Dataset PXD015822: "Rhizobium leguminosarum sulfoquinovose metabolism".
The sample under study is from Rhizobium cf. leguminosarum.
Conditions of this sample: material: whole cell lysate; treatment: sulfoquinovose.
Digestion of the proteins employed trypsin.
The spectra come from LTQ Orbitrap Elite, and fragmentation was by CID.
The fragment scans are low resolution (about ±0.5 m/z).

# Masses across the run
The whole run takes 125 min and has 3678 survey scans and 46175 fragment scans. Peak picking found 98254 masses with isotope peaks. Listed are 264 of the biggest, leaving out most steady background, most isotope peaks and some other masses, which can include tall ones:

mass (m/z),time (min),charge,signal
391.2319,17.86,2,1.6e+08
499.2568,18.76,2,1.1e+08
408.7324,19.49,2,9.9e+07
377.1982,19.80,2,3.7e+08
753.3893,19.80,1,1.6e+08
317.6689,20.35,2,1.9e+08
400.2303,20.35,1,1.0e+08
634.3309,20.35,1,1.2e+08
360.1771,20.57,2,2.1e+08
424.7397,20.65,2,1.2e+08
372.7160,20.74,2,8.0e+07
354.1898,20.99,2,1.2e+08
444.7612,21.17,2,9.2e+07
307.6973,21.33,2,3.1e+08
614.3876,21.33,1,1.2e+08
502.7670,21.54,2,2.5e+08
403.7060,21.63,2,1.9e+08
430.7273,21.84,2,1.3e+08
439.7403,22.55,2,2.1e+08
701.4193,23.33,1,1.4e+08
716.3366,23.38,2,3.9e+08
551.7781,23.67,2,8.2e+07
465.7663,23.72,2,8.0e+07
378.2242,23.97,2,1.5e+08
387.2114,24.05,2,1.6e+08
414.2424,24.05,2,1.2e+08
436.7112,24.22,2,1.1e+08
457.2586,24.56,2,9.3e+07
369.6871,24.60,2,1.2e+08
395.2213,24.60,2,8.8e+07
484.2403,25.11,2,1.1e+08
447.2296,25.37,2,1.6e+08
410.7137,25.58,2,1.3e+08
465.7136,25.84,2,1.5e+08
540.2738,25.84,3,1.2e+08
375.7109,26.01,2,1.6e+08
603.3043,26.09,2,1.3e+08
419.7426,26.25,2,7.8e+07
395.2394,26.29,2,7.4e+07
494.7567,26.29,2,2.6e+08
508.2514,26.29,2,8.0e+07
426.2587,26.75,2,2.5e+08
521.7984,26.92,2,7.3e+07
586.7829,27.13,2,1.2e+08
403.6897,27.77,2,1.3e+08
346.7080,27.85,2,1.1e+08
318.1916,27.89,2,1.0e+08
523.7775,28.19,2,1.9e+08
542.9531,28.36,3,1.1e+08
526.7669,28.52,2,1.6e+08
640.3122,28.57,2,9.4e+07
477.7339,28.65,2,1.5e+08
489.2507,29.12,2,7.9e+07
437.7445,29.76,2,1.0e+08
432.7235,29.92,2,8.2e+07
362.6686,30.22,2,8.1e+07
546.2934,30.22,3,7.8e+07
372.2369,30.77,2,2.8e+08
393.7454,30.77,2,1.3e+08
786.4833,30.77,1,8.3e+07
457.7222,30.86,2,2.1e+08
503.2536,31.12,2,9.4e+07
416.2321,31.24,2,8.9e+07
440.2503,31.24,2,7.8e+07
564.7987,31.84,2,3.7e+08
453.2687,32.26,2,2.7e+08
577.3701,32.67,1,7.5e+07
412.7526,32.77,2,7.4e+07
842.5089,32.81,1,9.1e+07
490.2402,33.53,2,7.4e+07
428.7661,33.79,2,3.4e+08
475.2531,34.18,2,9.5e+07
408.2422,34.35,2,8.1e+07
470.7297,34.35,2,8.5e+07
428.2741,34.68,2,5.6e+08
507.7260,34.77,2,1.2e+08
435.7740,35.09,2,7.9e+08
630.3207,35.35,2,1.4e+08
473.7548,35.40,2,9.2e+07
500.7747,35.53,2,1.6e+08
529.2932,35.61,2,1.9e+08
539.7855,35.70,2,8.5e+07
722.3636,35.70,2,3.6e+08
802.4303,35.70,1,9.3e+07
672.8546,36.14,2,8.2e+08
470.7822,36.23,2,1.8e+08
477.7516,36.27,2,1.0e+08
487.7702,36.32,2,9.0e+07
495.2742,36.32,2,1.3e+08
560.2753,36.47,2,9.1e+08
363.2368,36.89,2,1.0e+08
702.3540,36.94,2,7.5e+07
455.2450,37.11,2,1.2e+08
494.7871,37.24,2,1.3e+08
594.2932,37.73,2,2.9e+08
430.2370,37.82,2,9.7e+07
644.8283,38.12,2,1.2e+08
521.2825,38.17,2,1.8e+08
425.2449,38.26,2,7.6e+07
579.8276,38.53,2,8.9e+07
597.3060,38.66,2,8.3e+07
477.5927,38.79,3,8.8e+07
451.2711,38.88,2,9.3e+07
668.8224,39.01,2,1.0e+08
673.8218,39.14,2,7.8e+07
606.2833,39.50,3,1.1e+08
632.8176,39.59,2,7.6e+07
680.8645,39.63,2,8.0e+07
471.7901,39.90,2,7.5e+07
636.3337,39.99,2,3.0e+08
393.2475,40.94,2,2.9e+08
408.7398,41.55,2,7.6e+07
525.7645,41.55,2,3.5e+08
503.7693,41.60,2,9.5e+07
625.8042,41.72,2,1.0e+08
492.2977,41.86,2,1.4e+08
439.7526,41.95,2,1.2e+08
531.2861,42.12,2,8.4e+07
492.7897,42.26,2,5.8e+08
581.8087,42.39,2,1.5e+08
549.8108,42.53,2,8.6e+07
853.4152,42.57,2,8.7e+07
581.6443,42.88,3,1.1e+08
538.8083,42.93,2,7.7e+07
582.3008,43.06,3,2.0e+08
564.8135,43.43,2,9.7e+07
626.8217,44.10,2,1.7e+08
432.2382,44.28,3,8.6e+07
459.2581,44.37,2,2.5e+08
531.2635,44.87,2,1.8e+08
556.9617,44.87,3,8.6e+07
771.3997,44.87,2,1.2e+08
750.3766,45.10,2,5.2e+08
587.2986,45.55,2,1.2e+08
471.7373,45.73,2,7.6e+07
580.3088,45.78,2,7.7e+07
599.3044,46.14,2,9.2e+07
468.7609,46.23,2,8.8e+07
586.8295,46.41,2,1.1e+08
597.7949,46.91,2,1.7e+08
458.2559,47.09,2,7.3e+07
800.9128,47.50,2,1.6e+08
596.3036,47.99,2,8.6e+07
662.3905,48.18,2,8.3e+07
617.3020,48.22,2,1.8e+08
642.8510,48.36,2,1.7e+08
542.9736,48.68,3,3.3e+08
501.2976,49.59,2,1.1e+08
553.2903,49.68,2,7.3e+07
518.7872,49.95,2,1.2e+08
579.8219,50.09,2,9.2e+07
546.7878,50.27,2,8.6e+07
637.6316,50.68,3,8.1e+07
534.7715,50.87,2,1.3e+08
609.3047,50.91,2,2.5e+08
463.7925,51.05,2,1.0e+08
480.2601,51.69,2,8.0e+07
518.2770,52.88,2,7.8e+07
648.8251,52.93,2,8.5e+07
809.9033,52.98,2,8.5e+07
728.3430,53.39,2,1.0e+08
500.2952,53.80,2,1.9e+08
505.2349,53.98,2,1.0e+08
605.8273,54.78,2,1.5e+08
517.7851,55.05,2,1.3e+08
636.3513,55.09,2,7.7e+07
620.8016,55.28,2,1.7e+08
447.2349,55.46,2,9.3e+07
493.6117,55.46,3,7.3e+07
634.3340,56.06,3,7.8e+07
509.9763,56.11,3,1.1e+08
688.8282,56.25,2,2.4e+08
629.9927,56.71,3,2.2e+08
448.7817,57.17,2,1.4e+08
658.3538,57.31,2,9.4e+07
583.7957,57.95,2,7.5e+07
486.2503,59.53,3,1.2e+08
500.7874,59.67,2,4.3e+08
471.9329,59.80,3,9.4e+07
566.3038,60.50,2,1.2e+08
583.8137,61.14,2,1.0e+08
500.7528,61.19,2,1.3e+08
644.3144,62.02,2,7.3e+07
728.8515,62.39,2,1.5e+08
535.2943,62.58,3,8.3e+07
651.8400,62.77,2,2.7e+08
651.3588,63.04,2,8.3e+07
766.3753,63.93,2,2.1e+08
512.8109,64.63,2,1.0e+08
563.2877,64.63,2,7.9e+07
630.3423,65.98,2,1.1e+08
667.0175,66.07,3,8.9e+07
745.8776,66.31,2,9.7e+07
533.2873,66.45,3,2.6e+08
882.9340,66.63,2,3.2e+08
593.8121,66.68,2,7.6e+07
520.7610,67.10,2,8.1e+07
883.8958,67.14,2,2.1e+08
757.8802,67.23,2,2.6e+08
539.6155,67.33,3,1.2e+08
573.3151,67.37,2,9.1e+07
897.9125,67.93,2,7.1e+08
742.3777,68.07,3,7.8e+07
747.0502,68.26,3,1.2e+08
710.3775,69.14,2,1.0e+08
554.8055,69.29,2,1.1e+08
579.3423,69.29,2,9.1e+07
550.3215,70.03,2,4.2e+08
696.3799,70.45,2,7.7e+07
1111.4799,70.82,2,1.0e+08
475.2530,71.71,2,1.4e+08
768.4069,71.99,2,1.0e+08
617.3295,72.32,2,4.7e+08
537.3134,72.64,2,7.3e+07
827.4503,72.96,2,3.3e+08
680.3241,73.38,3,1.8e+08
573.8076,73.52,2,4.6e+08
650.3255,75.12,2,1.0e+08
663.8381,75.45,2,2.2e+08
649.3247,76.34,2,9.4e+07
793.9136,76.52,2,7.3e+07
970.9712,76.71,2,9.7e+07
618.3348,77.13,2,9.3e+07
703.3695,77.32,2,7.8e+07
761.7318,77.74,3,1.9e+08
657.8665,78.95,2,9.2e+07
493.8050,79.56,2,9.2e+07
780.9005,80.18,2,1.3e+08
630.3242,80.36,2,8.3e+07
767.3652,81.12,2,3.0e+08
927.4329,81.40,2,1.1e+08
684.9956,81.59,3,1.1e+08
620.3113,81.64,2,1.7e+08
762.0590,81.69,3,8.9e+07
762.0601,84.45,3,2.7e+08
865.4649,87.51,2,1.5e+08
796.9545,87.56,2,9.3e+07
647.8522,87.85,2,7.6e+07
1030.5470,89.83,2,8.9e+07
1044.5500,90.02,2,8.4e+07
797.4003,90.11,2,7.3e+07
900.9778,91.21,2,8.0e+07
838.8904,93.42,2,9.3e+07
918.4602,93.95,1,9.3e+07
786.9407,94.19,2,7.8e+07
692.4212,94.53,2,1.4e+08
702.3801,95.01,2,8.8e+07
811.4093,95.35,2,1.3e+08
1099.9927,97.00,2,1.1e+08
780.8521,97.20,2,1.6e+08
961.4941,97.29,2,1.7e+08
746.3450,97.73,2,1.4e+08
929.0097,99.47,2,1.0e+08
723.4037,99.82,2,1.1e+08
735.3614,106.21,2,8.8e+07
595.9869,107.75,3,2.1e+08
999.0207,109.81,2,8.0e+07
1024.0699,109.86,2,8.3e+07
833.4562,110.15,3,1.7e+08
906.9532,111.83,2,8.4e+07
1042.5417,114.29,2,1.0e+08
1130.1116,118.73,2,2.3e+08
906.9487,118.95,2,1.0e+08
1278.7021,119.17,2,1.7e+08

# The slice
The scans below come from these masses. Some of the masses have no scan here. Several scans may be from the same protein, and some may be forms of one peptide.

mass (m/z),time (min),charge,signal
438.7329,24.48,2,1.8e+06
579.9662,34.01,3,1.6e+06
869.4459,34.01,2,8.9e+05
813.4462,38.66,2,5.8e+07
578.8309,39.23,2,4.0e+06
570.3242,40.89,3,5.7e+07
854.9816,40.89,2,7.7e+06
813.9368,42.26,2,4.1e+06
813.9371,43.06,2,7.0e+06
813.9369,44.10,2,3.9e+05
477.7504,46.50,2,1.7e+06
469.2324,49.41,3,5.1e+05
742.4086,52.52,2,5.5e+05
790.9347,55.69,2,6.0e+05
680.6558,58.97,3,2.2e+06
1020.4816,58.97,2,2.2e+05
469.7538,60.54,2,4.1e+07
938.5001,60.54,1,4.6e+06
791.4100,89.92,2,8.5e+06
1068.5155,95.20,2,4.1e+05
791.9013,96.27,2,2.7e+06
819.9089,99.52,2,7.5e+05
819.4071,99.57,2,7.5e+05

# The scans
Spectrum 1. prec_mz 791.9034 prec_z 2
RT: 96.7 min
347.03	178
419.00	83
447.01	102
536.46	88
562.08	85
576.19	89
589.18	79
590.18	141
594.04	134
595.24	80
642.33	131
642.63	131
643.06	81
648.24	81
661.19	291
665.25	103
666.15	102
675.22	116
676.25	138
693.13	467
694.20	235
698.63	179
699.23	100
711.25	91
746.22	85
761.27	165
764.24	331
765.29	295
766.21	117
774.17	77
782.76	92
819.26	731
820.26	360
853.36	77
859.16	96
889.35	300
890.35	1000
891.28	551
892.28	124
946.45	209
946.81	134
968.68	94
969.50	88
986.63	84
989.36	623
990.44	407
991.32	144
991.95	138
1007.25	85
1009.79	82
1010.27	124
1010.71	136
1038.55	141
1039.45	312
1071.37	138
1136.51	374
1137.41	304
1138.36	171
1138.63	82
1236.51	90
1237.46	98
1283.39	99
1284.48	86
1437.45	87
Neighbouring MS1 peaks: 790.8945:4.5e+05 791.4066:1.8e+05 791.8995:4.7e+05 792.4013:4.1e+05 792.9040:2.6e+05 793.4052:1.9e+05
Best hit: GELFFVAN[+0.9840]DEISLK
Confidence: 90%
Fragment ions:
347.03: y3
589.18: y5
819.26: y7
890.35: y8
989.36: y9
1136.51: y10
1283.39: y11
642.33: y11²⁺
447.01: b4
594.04: b5
693.13: b6
764.24: b7
1236.51: b11
576.19: b5-H2O
675.22: b6-H2O
746.22: b7-H2O
419.00: a4
665.25: a6
782.76: prec-H2O²⁺
694.20: b6 13C
820.26: y7 13C
891.28: y8 13C
990.44: y9 13C
1137.41: y10 13C
1284.48: y11 13C

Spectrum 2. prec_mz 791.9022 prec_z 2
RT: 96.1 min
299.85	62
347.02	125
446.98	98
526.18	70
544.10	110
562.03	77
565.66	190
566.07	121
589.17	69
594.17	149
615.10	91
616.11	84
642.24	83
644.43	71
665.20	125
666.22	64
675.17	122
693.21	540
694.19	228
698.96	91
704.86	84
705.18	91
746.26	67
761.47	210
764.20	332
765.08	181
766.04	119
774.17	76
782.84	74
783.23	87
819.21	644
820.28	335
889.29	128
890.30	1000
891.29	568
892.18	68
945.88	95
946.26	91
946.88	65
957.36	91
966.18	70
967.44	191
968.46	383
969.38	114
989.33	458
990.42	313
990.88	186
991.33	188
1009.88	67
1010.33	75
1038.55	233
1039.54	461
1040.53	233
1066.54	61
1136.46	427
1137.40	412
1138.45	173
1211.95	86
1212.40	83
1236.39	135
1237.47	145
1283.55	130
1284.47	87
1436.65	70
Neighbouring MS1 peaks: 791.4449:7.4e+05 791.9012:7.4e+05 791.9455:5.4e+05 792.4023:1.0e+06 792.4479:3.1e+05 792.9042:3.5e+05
The same precursor as scan 1. Recurring here: that scan's y3, y5, y7, y8, y9, y10, y11 and y11²⁺.
Best hit: GELFFVAN[+0.9840]DEISLK
Confidence: 90%
Fragment ions:
347.02: y3
589.17: y5
819.21: y7
890.30: y8
989.33: y9
1136.46: y10
1283.55: y11
642.24: y11²⁺
698.96: y12²⁺
446.98: b4
594.17: b5
693.21: b6
764.20: b7
1236.39: b11
1436.65: b13
675.17: b6-H2O
746.26: b7-H2O
566.07: a5
665.20: a6
782.84: prec-H2O²⁺
694.19: b6 13C
765.08: b7 13C
820.28: y7 13C
891.29: y8 13C
990.42: y9 13C
1284.47: y11 13C

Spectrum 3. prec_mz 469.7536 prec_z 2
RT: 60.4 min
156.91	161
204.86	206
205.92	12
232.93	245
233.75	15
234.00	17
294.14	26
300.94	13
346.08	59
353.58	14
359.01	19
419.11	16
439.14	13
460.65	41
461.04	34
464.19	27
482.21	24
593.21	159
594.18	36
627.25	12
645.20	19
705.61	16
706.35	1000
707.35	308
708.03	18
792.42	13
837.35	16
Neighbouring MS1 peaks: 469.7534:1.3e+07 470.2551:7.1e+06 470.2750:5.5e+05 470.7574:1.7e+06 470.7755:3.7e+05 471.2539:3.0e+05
Best hit: TMIEGIFK
Confidence: 99%
Fragment ions:
294.14: y2
464.19: y4
593.21: y5
706.35: y6
232.93: b2
346.08: b3
645.20: b6
627.25: b6-H2O
204.86: a2
460.65: prec-H2O²⁺
594.18: y5 13C
707.35: y6 13C

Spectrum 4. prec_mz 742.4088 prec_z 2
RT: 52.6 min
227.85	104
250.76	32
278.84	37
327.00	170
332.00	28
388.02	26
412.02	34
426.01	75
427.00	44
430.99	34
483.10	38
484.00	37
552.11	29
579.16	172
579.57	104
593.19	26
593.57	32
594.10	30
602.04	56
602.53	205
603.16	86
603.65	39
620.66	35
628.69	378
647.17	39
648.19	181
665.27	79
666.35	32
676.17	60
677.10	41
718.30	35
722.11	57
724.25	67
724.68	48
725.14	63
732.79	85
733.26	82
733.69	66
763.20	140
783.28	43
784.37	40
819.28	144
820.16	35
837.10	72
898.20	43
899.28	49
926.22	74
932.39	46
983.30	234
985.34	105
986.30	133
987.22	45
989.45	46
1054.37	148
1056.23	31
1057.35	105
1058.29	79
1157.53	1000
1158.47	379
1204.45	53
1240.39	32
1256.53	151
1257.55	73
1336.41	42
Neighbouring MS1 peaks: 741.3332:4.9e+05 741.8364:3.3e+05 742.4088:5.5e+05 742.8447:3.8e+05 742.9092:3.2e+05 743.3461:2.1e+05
Best hit: VQVPAGITATVDGQK
Confidence: 99%
Fragment ions:
332.00: y3
647.17: y6
718.30: y7
819.28: y8
932.39: y9
989.45: y10
1157.53: y12
579.16: y12²⁺
1256.53: y13
628.69: y13²⁺
227.85: b2
327.00: b3
552.11: b6
665.27: b7
648.19: b7-NH3
733.26: prec-H2O²⁺
666.35: b7 13C
820.16: y8 13C
1158.47: y12 13C
1257.55: y13 13C

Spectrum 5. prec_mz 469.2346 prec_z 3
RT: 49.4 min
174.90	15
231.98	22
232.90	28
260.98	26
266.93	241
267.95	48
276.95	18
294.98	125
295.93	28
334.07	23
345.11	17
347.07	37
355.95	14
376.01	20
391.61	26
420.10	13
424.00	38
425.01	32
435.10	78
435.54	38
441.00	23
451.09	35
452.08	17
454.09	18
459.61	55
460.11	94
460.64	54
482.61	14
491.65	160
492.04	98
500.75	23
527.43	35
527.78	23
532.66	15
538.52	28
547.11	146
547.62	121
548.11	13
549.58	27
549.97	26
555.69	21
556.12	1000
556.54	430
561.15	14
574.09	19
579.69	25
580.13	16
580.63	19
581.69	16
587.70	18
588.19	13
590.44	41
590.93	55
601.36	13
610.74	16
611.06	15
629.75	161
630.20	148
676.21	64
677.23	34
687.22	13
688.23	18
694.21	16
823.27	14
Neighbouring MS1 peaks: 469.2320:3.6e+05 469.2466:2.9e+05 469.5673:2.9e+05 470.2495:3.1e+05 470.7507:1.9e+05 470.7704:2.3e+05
Best hit: FFELSDNQLHR
Confidence: 99%
Fragment ions:
334.07: y5²⁺
391.61: y6²⁺
435.10: y7²⁺
492.04: y8²⁺
556.12: y9²⁺
629.75: y10²⁺
294.98: b2
424.00: b3
547.11: y9-H2O²⁺
266.93: a2

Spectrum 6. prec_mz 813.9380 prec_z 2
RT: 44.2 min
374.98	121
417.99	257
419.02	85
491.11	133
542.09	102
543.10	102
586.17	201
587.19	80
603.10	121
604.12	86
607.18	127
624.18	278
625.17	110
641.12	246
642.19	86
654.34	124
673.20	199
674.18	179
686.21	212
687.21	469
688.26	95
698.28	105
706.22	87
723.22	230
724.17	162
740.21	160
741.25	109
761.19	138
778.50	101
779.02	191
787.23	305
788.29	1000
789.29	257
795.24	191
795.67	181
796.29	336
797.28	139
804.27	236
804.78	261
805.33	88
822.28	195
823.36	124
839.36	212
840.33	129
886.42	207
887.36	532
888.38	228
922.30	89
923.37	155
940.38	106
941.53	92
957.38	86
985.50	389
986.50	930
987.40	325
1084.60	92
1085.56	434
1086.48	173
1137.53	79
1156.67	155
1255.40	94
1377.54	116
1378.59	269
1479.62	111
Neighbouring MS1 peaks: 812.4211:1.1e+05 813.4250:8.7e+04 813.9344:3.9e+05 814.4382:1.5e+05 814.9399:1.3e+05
Best hit: LENNAVVVTPVN[+0.9840]QTK
Confidence: 60%
Alternative assignments: LENNAVVVTPVNQ[+0.9840]TK - 15%
These differ only in where the modification sits.
Fragment ions for the leading candidate:
491.11: y4
687.21: y6
788.29: y7
887.36: y8
986.50: y9
1085.56: y10
1156.67: y11
542.09: b5
641.12: b6
740.21: b7
839.36: b8
940.38: b9
624.18: b6-NH3
723.22: b7-NH3
822.28: b8-NH3
922.30: b9-H2O
923.37: b9-NH3
804.78: prec-H2O²⁺
625.17: b6-NH3 13C
642.19: b6 13C
688.26: y6 13C
789.29: y7 13C
823.36: b8-NH3 13C
840.33: b8 13C
888.38: y8 13C
987.40: y9 13C
1086.48: y10 13C

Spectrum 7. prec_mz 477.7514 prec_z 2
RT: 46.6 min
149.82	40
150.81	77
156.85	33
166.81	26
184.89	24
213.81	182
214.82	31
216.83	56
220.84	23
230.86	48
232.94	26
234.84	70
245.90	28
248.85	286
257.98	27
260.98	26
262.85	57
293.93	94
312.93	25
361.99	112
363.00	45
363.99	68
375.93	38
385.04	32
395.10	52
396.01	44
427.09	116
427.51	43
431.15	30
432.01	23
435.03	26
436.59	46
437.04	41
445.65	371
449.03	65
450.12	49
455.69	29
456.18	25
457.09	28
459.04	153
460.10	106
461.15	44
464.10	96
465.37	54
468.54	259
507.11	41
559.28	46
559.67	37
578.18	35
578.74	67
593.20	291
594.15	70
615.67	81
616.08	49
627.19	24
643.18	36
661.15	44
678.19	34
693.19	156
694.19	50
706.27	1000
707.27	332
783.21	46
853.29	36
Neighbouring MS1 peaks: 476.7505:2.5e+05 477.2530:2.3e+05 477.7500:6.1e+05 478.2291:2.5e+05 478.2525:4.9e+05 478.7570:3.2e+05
Relative to scan 3, this peptide measures about 16.00 Da heavier. The peaks in common include scan 3's y2, y4, y5 and y6. Shifted by that mass: that scan's b2 to 248.85, b3 to 361.99, b6 to 661.15.
Best hit: TM[+15.9949]IEGIFK
Confidence: 95%
Fragment ions:
293.93: y2
464.10: y4
593.20: y5
706.27: y6
853.29: y7
427.09: y7²⁺
248.85: b2
361.99: b3
661.15: b6
230.86: b2-H2O
643.18: b6-H2O
220.84: a2
468.54: prec-H2O²⁺
594.15: y5 13C
707.27: y6 13C

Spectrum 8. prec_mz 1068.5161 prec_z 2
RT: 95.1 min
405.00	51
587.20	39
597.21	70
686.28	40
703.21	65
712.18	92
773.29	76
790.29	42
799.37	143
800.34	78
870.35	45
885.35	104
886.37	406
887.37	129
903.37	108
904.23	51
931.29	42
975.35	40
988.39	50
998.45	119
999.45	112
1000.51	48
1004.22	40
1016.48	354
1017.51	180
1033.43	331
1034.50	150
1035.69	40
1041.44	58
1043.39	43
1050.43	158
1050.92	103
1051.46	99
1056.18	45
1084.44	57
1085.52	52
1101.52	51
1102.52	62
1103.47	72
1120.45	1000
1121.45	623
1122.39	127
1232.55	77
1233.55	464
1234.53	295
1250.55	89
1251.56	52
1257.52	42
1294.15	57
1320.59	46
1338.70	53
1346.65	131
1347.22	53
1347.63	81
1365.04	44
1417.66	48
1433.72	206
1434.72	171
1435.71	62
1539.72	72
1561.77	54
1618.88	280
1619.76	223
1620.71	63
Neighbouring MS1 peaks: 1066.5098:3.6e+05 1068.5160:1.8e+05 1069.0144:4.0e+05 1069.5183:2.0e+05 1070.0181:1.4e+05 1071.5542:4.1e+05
Best hit: AGFEIGQSLISFSSDSTYAR
Confidence: 99%
Fragment ions:
597.21: y5
712.18: y6
799.37: y7
886.37: y8
1033.43: y9
1120.45: y10
1233.55: y11
1346.65: y12
1433.72: y13
1561.77: y14
1618.88: y15
703.21: b7
790.29: b8
903.37: b9
1016.48: b10
1250.55: b12
1539.72: b15
1102.52: y10-H2O
686.28: b7-NH3
773.29: b8-NH3
885.35: b9-H2O
998.45: b10-H2O
1232.55: b12-H2O
1320.59: b13-NH3
800.34: y7 13C
887.37: y8 13C
904.23: b9 13C
1017.51: b10 13C
1034.50: y9 13C
1121.45: y10 13C
1234.53: y11 13C
1251.56: b12 13C
1434.72: y13 13C
1619.76: y15 13C

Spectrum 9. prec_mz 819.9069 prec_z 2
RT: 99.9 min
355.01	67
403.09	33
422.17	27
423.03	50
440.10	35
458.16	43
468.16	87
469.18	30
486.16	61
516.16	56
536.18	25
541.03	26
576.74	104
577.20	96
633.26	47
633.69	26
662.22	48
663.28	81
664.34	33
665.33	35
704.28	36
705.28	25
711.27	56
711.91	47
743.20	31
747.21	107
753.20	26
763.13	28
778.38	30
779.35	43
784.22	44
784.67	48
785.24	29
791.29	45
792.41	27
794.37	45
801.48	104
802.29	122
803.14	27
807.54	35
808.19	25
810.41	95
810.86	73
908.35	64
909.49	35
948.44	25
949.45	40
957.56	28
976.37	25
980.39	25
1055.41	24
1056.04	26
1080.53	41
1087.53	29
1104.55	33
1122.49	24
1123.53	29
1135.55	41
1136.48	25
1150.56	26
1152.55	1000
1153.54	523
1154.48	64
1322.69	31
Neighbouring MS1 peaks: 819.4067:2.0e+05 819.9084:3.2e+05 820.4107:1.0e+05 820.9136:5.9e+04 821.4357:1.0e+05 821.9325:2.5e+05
Best hit: ESVGLPFNMFLNNR with an M+1 precursor
Confidence: 99%
Fragment ions:
403.09: y3
516.16: y4
663.28: y5
794.37: y6
908.35: y7
1055.41: y8
1152.55: y9
576.74: y9²⁺
633.26: y10²⁺
1322.69: y11
711.27: y12²⁺
486.16: b5
1122.49: b10
1135.55: y9-NH3
355.01: b4-H2O
468.16: b5-H2O
458.16: a5
810.41: prec-H2O²⁺
664.34: y5 13C
909.49: y7 13C
1136.48: y9-NH3 13C
1153.54: y9 13C

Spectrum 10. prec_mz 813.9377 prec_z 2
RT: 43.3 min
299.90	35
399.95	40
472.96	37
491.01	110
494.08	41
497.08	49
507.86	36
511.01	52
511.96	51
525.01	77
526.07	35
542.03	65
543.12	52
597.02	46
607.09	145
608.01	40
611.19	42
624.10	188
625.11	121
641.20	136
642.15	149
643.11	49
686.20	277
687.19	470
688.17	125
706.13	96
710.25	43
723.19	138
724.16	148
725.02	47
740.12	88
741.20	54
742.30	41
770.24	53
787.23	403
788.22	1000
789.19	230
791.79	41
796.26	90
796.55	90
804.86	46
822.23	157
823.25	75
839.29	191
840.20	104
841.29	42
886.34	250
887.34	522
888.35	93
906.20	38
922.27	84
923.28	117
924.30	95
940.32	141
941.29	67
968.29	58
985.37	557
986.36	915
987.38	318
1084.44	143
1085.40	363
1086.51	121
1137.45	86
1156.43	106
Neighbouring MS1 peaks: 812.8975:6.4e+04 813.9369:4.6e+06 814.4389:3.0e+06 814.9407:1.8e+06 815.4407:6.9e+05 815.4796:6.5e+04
Best hit: LENNAVVVTPVN[+0.9840]QTK
Confidence: 50%
Alternative assignments: LEN[+0.9840]NAVVVTPVNQTK - 15%; LENNAVVVTPVNQ[+0.9840]TK - 15%; LENN[+0.9840]AVVVTPVNQTK - 10%
These differ only in where the modification sits.
Fragment ions for the leading candidate:
491.01: y4
687.19: y6
788.22: y7
887.34: y8
986.36: y9
1085.40: y10
1156.43: y11
542.03: b5
641.20: b6
740.12: b7
839.29: b8
940.32: b9
770.24: y7-H2O
968.29: y9-H2O
525.01: b5-NH3
624.10: b6-NH3
723.19: b7-NH3
822.23: b8-NH3
922.27: b9-H2O
923.28: b9-NH3
804.86: prec-H2O²⁺
526.07: b5-NH3 13C
688.17: y6 13C
741.20: b7 13C
789.19: y7 13C
823.25: b8-NH3 13C
840.20: b8 13C
888.35: y8 13C
941.29: b9 13C
987.38: y9 13C
1086.51: y10 13C

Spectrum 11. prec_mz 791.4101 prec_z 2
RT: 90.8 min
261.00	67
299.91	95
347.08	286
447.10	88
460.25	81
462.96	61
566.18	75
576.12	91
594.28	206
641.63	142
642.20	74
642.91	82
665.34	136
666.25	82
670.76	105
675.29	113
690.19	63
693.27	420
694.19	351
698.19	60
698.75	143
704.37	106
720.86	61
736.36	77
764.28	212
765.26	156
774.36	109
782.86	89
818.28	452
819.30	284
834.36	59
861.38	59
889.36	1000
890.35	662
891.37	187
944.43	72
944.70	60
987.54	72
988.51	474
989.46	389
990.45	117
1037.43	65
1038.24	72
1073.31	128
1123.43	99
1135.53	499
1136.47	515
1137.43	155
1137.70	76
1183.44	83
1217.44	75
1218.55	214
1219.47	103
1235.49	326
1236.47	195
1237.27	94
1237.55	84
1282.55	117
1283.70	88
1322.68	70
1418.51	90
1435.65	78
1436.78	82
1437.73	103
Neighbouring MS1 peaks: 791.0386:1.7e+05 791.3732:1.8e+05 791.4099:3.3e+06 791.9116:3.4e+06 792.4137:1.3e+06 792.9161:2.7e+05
Compared with scan 2, the neutral mass is about 0.98 Da lighter. Shared peaks include that scan's b4, b5, b6, b7, y3, y11²⁺ and y12²⁺.
Best hit: GELFFVANDEISLK
Confidence: 99%
Fragment ions:
347.08: y3
460.25: y4
704.37: y6
818.28: y7
889.36: y8
988.51: y9
1135.53: y10
1282.55: y11
642.20: y11²⁺
698.75: y12²⁺
299.91: b3
447.10: b4
594.28: b5
693.27: b6
764.28: b7
1235.49: b11
1322.68: b12
1435.65: b13
576.12: b5-H2O
675.29: b6-H2O
861.38: b8-NH3
1217.44: b11-H2O
1218.55: b11-NH3
1418.51: b13-NH3
566.18: a5
665.34: a6
736.36: a7
819.30: y7 13C
890.35: y8 13C
1219.47: b11-NH3 13C
1236.47: b11 13C
1283.70: y11 13C
1436.78: b13 13C

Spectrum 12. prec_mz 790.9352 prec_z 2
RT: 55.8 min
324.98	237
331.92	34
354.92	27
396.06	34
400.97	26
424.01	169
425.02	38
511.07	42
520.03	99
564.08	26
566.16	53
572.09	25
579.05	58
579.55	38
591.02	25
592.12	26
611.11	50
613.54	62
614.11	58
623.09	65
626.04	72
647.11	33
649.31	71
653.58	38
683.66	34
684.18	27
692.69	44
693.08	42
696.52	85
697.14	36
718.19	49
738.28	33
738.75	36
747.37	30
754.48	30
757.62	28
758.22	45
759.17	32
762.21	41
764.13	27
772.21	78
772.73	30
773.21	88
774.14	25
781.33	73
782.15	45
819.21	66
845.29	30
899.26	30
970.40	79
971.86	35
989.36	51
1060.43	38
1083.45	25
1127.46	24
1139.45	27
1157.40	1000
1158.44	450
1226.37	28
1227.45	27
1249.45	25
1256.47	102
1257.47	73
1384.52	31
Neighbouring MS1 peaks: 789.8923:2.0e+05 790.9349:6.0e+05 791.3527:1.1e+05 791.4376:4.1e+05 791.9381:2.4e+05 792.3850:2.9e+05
Relative to scan 4, this peptide measures about 97.05 Da heavier. Recurring here: scan 4's y3, y6, y7, y8, y10, y12 and y13. Shifted by that mass: that scan's b2 to 324.98 (b3 here), b3 to 424.01 (b4 here), b6 to 649.31 (b7 here), b7 to 762.21 (b8 here).
Best hit: PVQVPAGITATVDGQK
Confidence: 99%
Fragment ions:
331.92: y3
647.11: y6
718.19: y7
819.21: y8
989.36: y10
1060.43: y11
1157.40: y12
1256.47: y13
1384.52: y14
692.69: y14²⁺
324.98: b3
424.01: b4
592.12: b6
649.31: b7
762.21: b8
1249.45: b13
1139.45: y12-H2O
845.29: b9-H2O
396.06: a4
564.08: a6
425.02: b4 13C
1158.44: y12 13C
1257.47: y13 13C

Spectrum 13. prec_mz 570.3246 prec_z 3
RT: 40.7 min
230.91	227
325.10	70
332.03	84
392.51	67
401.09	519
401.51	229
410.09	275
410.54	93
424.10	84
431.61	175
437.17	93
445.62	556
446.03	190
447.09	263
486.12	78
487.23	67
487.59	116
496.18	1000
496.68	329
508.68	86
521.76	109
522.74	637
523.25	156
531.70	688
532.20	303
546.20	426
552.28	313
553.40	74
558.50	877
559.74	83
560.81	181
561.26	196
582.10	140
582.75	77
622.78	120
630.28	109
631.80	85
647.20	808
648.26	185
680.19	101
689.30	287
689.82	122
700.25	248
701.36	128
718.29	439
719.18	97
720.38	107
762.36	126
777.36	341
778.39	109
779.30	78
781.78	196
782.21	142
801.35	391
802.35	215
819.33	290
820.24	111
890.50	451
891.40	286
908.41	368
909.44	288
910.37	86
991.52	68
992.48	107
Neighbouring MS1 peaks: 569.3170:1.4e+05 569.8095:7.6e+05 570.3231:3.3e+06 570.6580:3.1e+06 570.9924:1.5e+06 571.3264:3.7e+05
Compared with scan 12, the neutral mass is about 128.10 Da heavier. The peaks in common include that scan's y3, y6, y7 and y8. Moved by the same mass: that scan's b4 to 552.28 (b5 here), b6 to 720.38 (b7 here), b7 to 777.36 (b8 here), b8 to 890.50 (b9 here).
Best hit: KPVQVPAGITATVDGQK
Confidence: 99%
Fragment ions:
332.03: y3
447.09: y4
546.20: y5
647.20: y6
718.29: y7
819.33: y8
410.09: y8²⁺
325.10: b3
552.28: b5
720.38: b7
777.36: b8
890.50: b9
445.62: b9²⁺
991.52: b10
496.18: b10²⁺
531.70: b11²⁺
582.75: b12²⁺
631.80: b13²⁺
689.30: b14²⁺
700.25: y7-H2O
486.12: y10-H2O²⁺
522.74: b11-H2O²⁺
622.78: b13-H2O²⁺
781.78: b16²⁺ or y16-H2O²⁺
553.40: b5 13C
648.26: y6 13C
701.36: y7-H2O 13C
719.18: y7 13C
778.39: b8 13C
820.24: y8 13C
891.40: b9 13C

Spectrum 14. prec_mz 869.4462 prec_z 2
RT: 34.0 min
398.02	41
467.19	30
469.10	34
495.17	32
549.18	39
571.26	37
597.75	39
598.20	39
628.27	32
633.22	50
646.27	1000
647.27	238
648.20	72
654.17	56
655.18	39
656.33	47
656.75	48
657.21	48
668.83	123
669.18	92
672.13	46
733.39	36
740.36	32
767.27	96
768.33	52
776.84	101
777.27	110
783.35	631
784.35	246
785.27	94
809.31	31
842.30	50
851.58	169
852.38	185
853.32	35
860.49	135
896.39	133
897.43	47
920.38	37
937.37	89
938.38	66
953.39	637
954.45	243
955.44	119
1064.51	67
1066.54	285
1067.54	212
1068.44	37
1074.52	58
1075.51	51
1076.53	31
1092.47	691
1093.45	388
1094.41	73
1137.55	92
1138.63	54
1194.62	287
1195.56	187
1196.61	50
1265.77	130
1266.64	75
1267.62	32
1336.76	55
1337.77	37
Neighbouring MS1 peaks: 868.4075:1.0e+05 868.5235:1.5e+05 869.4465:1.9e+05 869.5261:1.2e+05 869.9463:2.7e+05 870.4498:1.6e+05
Best hit: GQSEAAGALGLHPSSVTR
Confidence: 99%
Fragment ions:
549.18: y5
646.27: y6
783.35: y7
896.39: y8
953.39: y9
1066.54: y10
1137.55: y11
1194.62: y12
597.75: y12²⁺
1265.77: y13
1336.76: y14
668.83: y14²⁺
733.39: y15²⁺
776.84: y16²⁺
672.13: b8
842.30: b10
955.44: b11
1092.47: b12
628.27: y6-H2O
654.17: b8-H2O
767.27: b9-H2O
937.37: b11-H2O
1074.52: b12-H2O
1064.51: a12
860.49: prec-H2O²⁺
647.27: y6 13C
784.35: y7 13C
897.43: y8 13C
954.45: y9 13C
1067.54: y10 13C
1093.45: b12 13C
1138.63: y11 13C
1195.56: y12 13C
1266.64: y13 13C
1337.77: y14 13C

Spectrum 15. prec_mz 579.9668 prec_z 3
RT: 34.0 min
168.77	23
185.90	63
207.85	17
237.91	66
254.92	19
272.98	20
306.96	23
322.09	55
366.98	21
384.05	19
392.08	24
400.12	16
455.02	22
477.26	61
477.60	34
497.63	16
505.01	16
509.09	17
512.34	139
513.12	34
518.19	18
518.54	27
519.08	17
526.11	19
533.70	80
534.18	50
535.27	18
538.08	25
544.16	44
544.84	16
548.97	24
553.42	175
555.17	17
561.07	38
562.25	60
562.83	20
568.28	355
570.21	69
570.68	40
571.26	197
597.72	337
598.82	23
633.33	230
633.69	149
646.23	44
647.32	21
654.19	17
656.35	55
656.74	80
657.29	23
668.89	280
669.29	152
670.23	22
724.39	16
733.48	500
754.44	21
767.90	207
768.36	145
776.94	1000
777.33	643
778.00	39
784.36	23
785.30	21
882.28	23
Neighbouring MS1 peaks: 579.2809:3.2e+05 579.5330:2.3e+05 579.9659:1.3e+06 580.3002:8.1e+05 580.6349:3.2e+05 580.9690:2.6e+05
The same neutral mass as scan 14, in a different charge state and at about the same time. The peaks in common include that scan's y6, y12²⁺, y14²⁺, y15²⁺ and y16²⁺.
Best hit: GQSEAAGALGLHPSSVTR
Confidence: 99%
Fragment ions:
646.23: y6
477.26: y9²⁺
533.70: y10²⁺
597.72: y12²⁺
633.33: y13²⁺
668.89: y14²⁺
733.48: y15²⁺
776.94: y16²⁺
544.16: b6
767.90: y16-H2O²⁺
512.34: y16-H2O³⁺
647.32: y6 13C

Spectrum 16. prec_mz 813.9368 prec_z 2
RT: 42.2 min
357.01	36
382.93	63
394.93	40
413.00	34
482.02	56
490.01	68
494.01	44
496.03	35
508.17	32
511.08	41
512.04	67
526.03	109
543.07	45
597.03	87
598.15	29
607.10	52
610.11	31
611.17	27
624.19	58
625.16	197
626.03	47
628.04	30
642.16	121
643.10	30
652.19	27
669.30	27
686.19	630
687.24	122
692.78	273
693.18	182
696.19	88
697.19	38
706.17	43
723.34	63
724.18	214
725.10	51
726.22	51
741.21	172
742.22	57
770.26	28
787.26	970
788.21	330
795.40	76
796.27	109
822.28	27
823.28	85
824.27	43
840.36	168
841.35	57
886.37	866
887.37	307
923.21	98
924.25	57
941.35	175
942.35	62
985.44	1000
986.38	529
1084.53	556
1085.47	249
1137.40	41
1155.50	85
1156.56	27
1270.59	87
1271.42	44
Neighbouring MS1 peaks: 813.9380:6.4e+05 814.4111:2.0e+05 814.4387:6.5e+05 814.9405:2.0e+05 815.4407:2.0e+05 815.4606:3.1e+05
Best hit: LENN[+0.9840]AVVVTPVNQTK
Confidence: 80%
Alternative assignments: LEN[+0.9840]NAVVVTPVNQTK - 15%
These differ only in where the modification sits.
Fragment ions for the leading candidate:
490.01: y4
686.19: y6
787.26: y7
886.37: y8
985.44: y9
1084.53: y10
1155.50: y11
1270.59: y12
692.78: y13²⁺
357.01: b3
543.07: b5
642.16: b6
741.21: b7
840.36: b8
941.35: b9
1137.40: b11
669.30: y6-NH3
770.26: y7-NH3
526.03: b5-NH3
624.19: b6-H2O
625.16: b6-NH3
723.34: b7-H2O
724.18: b7-NH3
822.28: b8-H2O
823.28: b8-NH3
626.03: b6-NH3 13C
643.10: b6 13C
687.24: y6 13C
725.10: b7-NH3 13C
742.22: b7 13C
788.21: y7 13C
824.27: b8-NH3 13C
841.35: b8 13C
887.37: y8 13C
942.35: b9 13C
986.38: y9 13C
1085.47: y10 13C
1156.56: y11 13C
1271.42: y12 13C

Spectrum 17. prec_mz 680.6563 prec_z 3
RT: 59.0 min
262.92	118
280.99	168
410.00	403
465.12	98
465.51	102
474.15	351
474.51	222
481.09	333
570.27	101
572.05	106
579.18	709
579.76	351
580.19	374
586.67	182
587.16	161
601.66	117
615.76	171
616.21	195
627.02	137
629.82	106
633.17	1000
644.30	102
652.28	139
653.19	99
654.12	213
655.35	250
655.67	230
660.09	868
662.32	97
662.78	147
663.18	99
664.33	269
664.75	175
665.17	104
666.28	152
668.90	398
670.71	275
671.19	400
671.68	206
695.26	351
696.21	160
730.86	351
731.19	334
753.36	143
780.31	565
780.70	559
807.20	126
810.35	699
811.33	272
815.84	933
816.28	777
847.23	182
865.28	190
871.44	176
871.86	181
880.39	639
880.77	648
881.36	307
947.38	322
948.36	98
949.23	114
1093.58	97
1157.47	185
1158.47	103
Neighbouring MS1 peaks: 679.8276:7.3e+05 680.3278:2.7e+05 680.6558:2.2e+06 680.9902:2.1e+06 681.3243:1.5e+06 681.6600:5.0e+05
Best hit: [+42.0106]-THEAVDSTPLHGTGWSFR
Confidence: 99%
Fragment ions:
652.28: y5
753.36: y6
810.35: y7
947.38: y8
474.15: y8²⁺
1157.47: y10
579.18: y10²⁺
629.82: y11²⁺
730.86: y13²⁺
780.31: y14²⁺
815.84: y15²⁺
880.77: y16²⁺
949.23: y17²⁺
633.17: y17³⁺
280.99: b2
410.00: b3
481.09: b4
695.26: b6
1093.58: b10
616.21: b11²⁺
644.30: b12²⁺
865.28: b8-H2O
696.21: b6 13C
811.33: y7 13C
948.36: y8 13C
1158.47: y10 13C

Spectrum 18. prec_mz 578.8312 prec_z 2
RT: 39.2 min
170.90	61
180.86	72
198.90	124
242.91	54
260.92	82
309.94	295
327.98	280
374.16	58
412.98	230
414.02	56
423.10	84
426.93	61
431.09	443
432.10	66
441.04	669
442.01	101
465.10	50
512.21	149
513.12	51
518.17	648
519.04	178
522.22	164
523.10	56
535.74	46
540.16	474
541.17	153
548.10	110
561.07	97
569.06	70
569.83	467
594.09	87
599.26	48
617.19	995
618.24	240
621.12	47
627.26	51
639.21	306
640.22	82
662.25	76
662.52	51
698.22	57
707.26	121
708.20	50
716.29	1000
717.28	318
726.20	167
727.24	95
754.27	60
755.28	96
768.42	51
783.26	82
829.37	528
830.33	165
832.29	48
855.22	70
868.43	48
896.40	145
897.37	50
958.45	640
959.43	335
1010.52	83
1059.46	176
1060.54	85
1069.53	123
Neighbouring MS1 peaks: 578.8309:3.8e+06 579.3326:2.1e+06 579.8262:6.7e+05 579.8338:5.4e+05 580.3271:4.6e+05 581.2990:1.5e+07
Best hit: PTEIVVSGINK
Confidence: 99%
Fragment ions:
260.92: y2
374.16: y3
431.09: y4
518.17: y5
617.19: y6
716.29: y7
829.37: y8
958.45: y9
1059.46: y10
198.90: b2
327.98: b3
441.04: b4
540.16: b5
639.21: b6
726.20: b7
783.26: b8
896.40: b9
1010.52: b10
242.91: y2-H2O
599.26: y6-H2O
180.86: b2-H2O
309.94: b3-H2O
423.10: b4-H2O
522.22: b5-H2O
170.90: a2
512.21: a5
755.28: a8
868.43: a9
569.83: prec-H2O²⁺
432.10: y4 13C
442.01: b4 13C
519.04: y5 13C
523.10: b5-H2O 13C
541.17: b5 13C
618.24: y6 13C
640.22: b6 13C
717.28: y7 13C
727.24: b7 13C
830.33: y8 13C
897.37: b9 13C
959.43: y9 13C
1060.54: y10 13C

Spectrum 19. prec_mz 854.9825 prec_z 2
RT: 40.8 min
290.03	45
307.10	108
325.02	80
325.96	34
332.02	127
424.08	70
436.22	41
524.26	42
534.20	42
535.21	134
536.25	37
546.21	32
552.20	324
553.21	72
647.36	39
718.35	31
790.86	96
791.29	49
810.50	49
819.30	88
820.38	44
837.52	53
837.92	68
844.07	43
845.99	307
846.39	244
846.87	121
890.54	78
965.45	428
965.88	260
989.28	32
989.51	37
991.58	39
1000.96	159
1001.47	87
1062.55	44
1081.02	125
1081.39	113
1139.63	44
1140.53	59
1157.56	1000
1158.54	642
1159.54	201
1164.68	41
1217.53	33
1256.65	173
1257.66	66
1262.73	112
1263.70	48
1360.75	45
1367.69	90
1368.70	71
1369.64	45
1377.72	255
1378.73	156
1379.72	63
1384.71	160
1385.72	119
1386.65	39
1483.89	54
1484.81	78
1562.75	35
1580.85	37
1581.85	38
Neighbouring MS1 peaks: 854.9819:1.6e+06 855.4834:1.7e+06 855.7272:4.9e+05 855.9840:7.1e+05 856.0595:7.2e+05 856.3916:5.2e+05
Same neutral mass as scan 13, in a different charge state and at about the same time. Recurring here: that scan's b5, b9, b10, y3, y5, y6, y7 and y8.
Best hit: KPVQVPAGITATVDGQK
Confidence: 99%
Fragment ions:
332.02: y3
546.21: y5
647.36: y6
718.35: y7
819.30: y8
989.51: y10
1157.56: y12
1256.65: y13
1384.71: y14
1483.89: y15
1580.85: y16
790.86: y16²⁺
552.20: b5
890.54: b9
991.58: b10
1062.55: b11
1262.73: b13
1377.72: b14
1139.63: y12-H2O
1140.53: y12-NH3
1367.69: y14-NH3
307.10: b3-H2O
436.22: b4-NH3
534.20: b5-H2O
535.21: b5-NH3
1360.75: b14-NH3
524.26: a5
845.99: prec-H2O²⁺
536.25: b5-NH3 13C
553.21: b5 13C
820.38: y8 13C
1158.54: y12 13C
1257.66: y13 13C
1263.70: b13 13C
1368.70: y14-NH3 13C
1378.73: b14 13C
1385.72: y14 13C
1581.85: y16 13C

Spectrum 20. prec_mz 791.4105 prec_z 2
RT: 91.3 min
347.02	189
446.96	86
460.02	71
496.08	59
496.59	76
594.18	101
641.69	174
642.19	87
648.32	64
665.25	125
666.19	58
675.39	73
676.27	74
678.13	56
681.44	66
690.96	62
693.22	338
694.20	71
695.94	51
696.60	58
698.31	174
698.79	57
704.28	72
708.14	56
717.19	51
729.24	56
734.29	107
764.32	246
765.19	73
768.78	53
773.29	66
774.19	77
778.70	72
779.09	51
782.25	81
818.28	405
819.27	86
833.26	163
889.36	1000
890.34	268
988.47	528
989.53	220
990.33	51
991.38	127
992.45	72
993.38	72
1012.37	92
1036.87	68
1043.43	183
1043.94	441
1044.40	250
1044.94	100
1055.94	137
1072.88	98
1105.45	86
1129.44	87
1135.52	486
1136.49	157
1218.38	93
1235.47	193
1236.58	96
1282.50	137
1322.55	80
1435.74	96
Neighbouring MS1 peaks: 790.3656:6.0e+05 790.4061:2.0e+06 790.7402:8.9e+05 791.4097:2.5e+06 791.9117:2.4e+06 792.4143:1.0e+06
Same precursor as scan 11. Recurring here: scan 11's y3, y6, y7, y8, y9, y10, y11 and y12²⁺.
Best hit: GELFFVANDEISLK
Confidence: 99%
Fragment ions:
347.02: y3
704.28: y6
818.28: y7
889.36: y8
988.47: y9
1135.52: y10
1282.50: y11
641.69: y11²⁺
698.31: y12²⁺
594.18: b5
693.22: b6
764.32: b7
993.38: b9
1235.47: b11
1322.55: b12
1435.74: b13
676.27: b6-NH3
1105.45: b10-NH3
1218.38: b11-NH3
665.25: a6
782.25: prec-H2O²⁺
694.20: b6 13C
765.19: b7 13C
819.27: y7 13C
890.34: y8 13C
989.53: y9 13C
1136.49: y10 13C
1236.58: b11 13C

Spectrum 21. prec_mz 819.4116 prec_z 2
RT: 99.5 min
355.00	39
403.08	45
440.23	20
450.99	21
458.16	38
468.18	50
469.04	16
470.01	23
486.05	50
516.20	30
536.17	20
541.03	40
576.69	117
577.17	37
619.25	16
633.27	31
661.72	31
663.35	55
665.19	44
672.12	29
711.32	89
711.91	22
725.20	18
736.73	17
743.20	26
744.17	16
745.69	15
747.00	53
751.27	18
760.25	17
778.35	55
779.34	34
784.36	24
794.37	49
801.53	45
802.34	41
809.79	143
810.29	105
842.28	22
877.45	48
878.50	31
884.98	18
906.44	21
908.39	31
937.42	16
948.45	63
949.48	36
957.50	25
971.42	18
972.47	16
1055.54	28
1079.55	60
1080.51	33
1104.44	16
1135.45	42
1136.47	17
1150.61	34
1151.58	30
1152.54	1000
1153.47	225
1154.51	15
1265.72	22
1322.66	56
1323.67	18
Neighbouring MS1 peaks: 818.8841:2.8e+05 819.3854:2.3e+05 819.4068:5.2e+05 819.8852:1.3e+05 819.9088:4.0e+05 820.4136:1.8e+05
Best hit: ESVGLPFNMFLNNR
Confidence: 99%
Fragment ions:
403.08: y3
516.20: y4
663.35: y5
794.37: y6
908.39: y7
1055.54: y8
1152.54: y9
576.69: y9²⁺
1265.72: y10
633.27: y10²⁺
1322.66: y11
711.32: y12²⁺
1135.45: y9-NH3
468.18: b5-H2O
957.50: b9-H2O
458.16: a5
810.29: prec-H2O²⁺
469.04: b5-H2O 13C
1136.47: y9-NH3 13C
1153.47: y9 13C
1323.67: y11 13C

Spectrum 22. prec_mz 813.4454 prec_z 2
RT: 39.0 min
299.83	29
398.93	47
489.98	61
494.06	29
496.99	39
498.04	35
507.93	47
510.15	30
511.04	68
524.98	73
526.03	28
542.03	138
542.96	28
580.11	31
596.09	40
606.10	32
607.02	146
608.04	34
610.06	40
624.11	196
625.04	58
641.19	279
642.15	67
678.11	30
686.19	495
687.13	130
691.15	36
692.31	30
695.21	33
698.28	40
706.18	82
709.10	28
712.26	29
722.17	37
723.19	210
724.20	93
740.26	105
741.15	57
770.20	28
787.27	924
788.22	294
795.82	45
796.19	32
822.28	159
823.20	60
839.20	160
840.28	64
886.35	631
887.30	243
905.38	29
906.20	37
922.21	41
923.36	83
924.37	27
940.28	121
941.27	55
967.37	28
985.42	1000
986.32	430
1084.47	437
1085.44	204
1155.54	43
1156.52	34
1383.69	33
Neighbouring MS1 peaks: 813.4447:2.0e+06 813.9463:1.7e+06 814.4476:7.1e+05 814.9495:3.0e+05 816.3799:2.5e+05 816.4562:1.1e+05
Best hit: LENNAVVVTPVNQTK
Confidence: 99%
Fragment ions:
489.98: y4
686.19: y6
787.27: y7
886.35: y8
985.42: y9
1084.47: y10
1155.54: y11
1383.69: y13
542.03: b5
641.19: b6
740.26: b7
839.20: b8
940.28: b9
770.20: y7-NH3
967.37: y9-H2O
624.11: b6-NH3
722.17: b7-H2O
723.19: b7-NH3
822.28: b8-NH3
923.36: b9-NH3
712.26: a7
542.96: b5 13C
625.04: b6-NH3 13C
642.15: b6 13C
687.13: y6 13C
724.20: b7-NH3 13C
741.15: b7 13C
788.22: y7 13C
823.20: b8-NH3 13C
840.28: b8 13C
887.30: y8 13C
924.37: b9-NH3 13C
941.27: b9 13C
986.32: y9 13C
1085.44: y10 13C
1156.52: y11 13C

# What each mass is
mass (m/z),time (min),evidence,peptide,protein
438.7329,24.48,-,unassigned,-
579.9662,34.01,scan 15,GQSEAAGALGLHPSSVTR,ABC transporter permease subunit (A0A179B9H4)
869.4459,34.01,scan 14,GQSEAAGALGLHPSSVTR,ABC transporter permease subunit (A0A179B9H4)
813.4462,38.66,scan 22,LENNAVVVTPVNQTK,rplF
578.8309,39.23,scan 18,PTEIVVSGINK,rplF
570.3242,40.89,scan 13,KPVQVPAGITATVDGQK,rplF
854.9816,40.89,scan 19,KPVQVPAGITATVDGQK,rplF
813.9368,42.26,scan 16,LENN[+0.9840]AVVVTPVNQTK (site uncertain),rplF
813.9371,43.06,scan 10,LENNAVVVTPVN[+0.9840]QTK (site uncertain),rplF
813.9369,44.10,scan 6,LENNAVVVTPVN[+0.9840]QTK (uncertain),"rplF, if the peptide is right"
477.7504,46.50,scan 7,TM[+15.9949]IEGIFK,rplF
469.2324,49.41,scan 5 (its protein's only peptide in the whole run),FFELSDNQLHR,Uncharacterized protein (A0A7Y2R6Q7) (rests on one peptide)
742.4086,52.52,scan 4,VQVPAGITATVDGQK,rplF
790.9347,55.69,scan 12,PVQVPAGITATVDGQK,rplF
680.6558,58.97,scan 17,[+42.0106]-THEAVDSTPLHGTGWSFR,ABC transporter permease subunit (A0A179B9H4)
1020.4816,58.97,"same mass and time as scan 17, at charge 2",[+42.0106]-THEAVDSTPLHGTGWSFR,ABC transporter permease subunit (A0A179B9H4)
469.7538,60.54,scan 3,TMIEGIFK,rplF
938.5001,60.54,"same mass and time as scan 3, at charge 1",TMIEGIFK,rplF
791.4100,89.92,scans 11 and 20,GELFFVANDEISLK,rplF
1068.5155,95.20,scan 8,AGFEIGQSLISFSSDSTYAR,ABC transporter permease subunit (A0A179B9H4)
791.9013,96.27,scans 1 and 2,GELFFVAN[+0.9840]DEISLK,rplF
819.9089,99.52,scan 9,ESVGLPFNMFLNNR with an M+1 precursor,ABC transporter permease subunit (A0A179B9H4)
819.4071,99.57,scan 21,ESVGLPFNMFLNNR,ABC transporter permease subunit (A0A179B9H4)

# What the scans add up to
- Scans 1, 2, 3, 4, 7, 10, 11, 12, 13, 16, 18, 19, 20 and 22: 7 peptides of Large ribosomal subunit protein uL6 (rplF, B5ZYV0, Rhizobium leguminosarum). These scans cover residues 7-23, 31-59, 70-77 and 128-138 of its 177 residues. Scan 6 may belong here too.
- Scans 8, 9, 14, 15, 17 and 21: 4 peptides of ABC transporter permease subunit (A4U53_35370, A0A179B9H4, Rhizobium leguminosarum). These scans cover residues 2-19, 71-90, 164-177 and 298-315 of its 400 residues.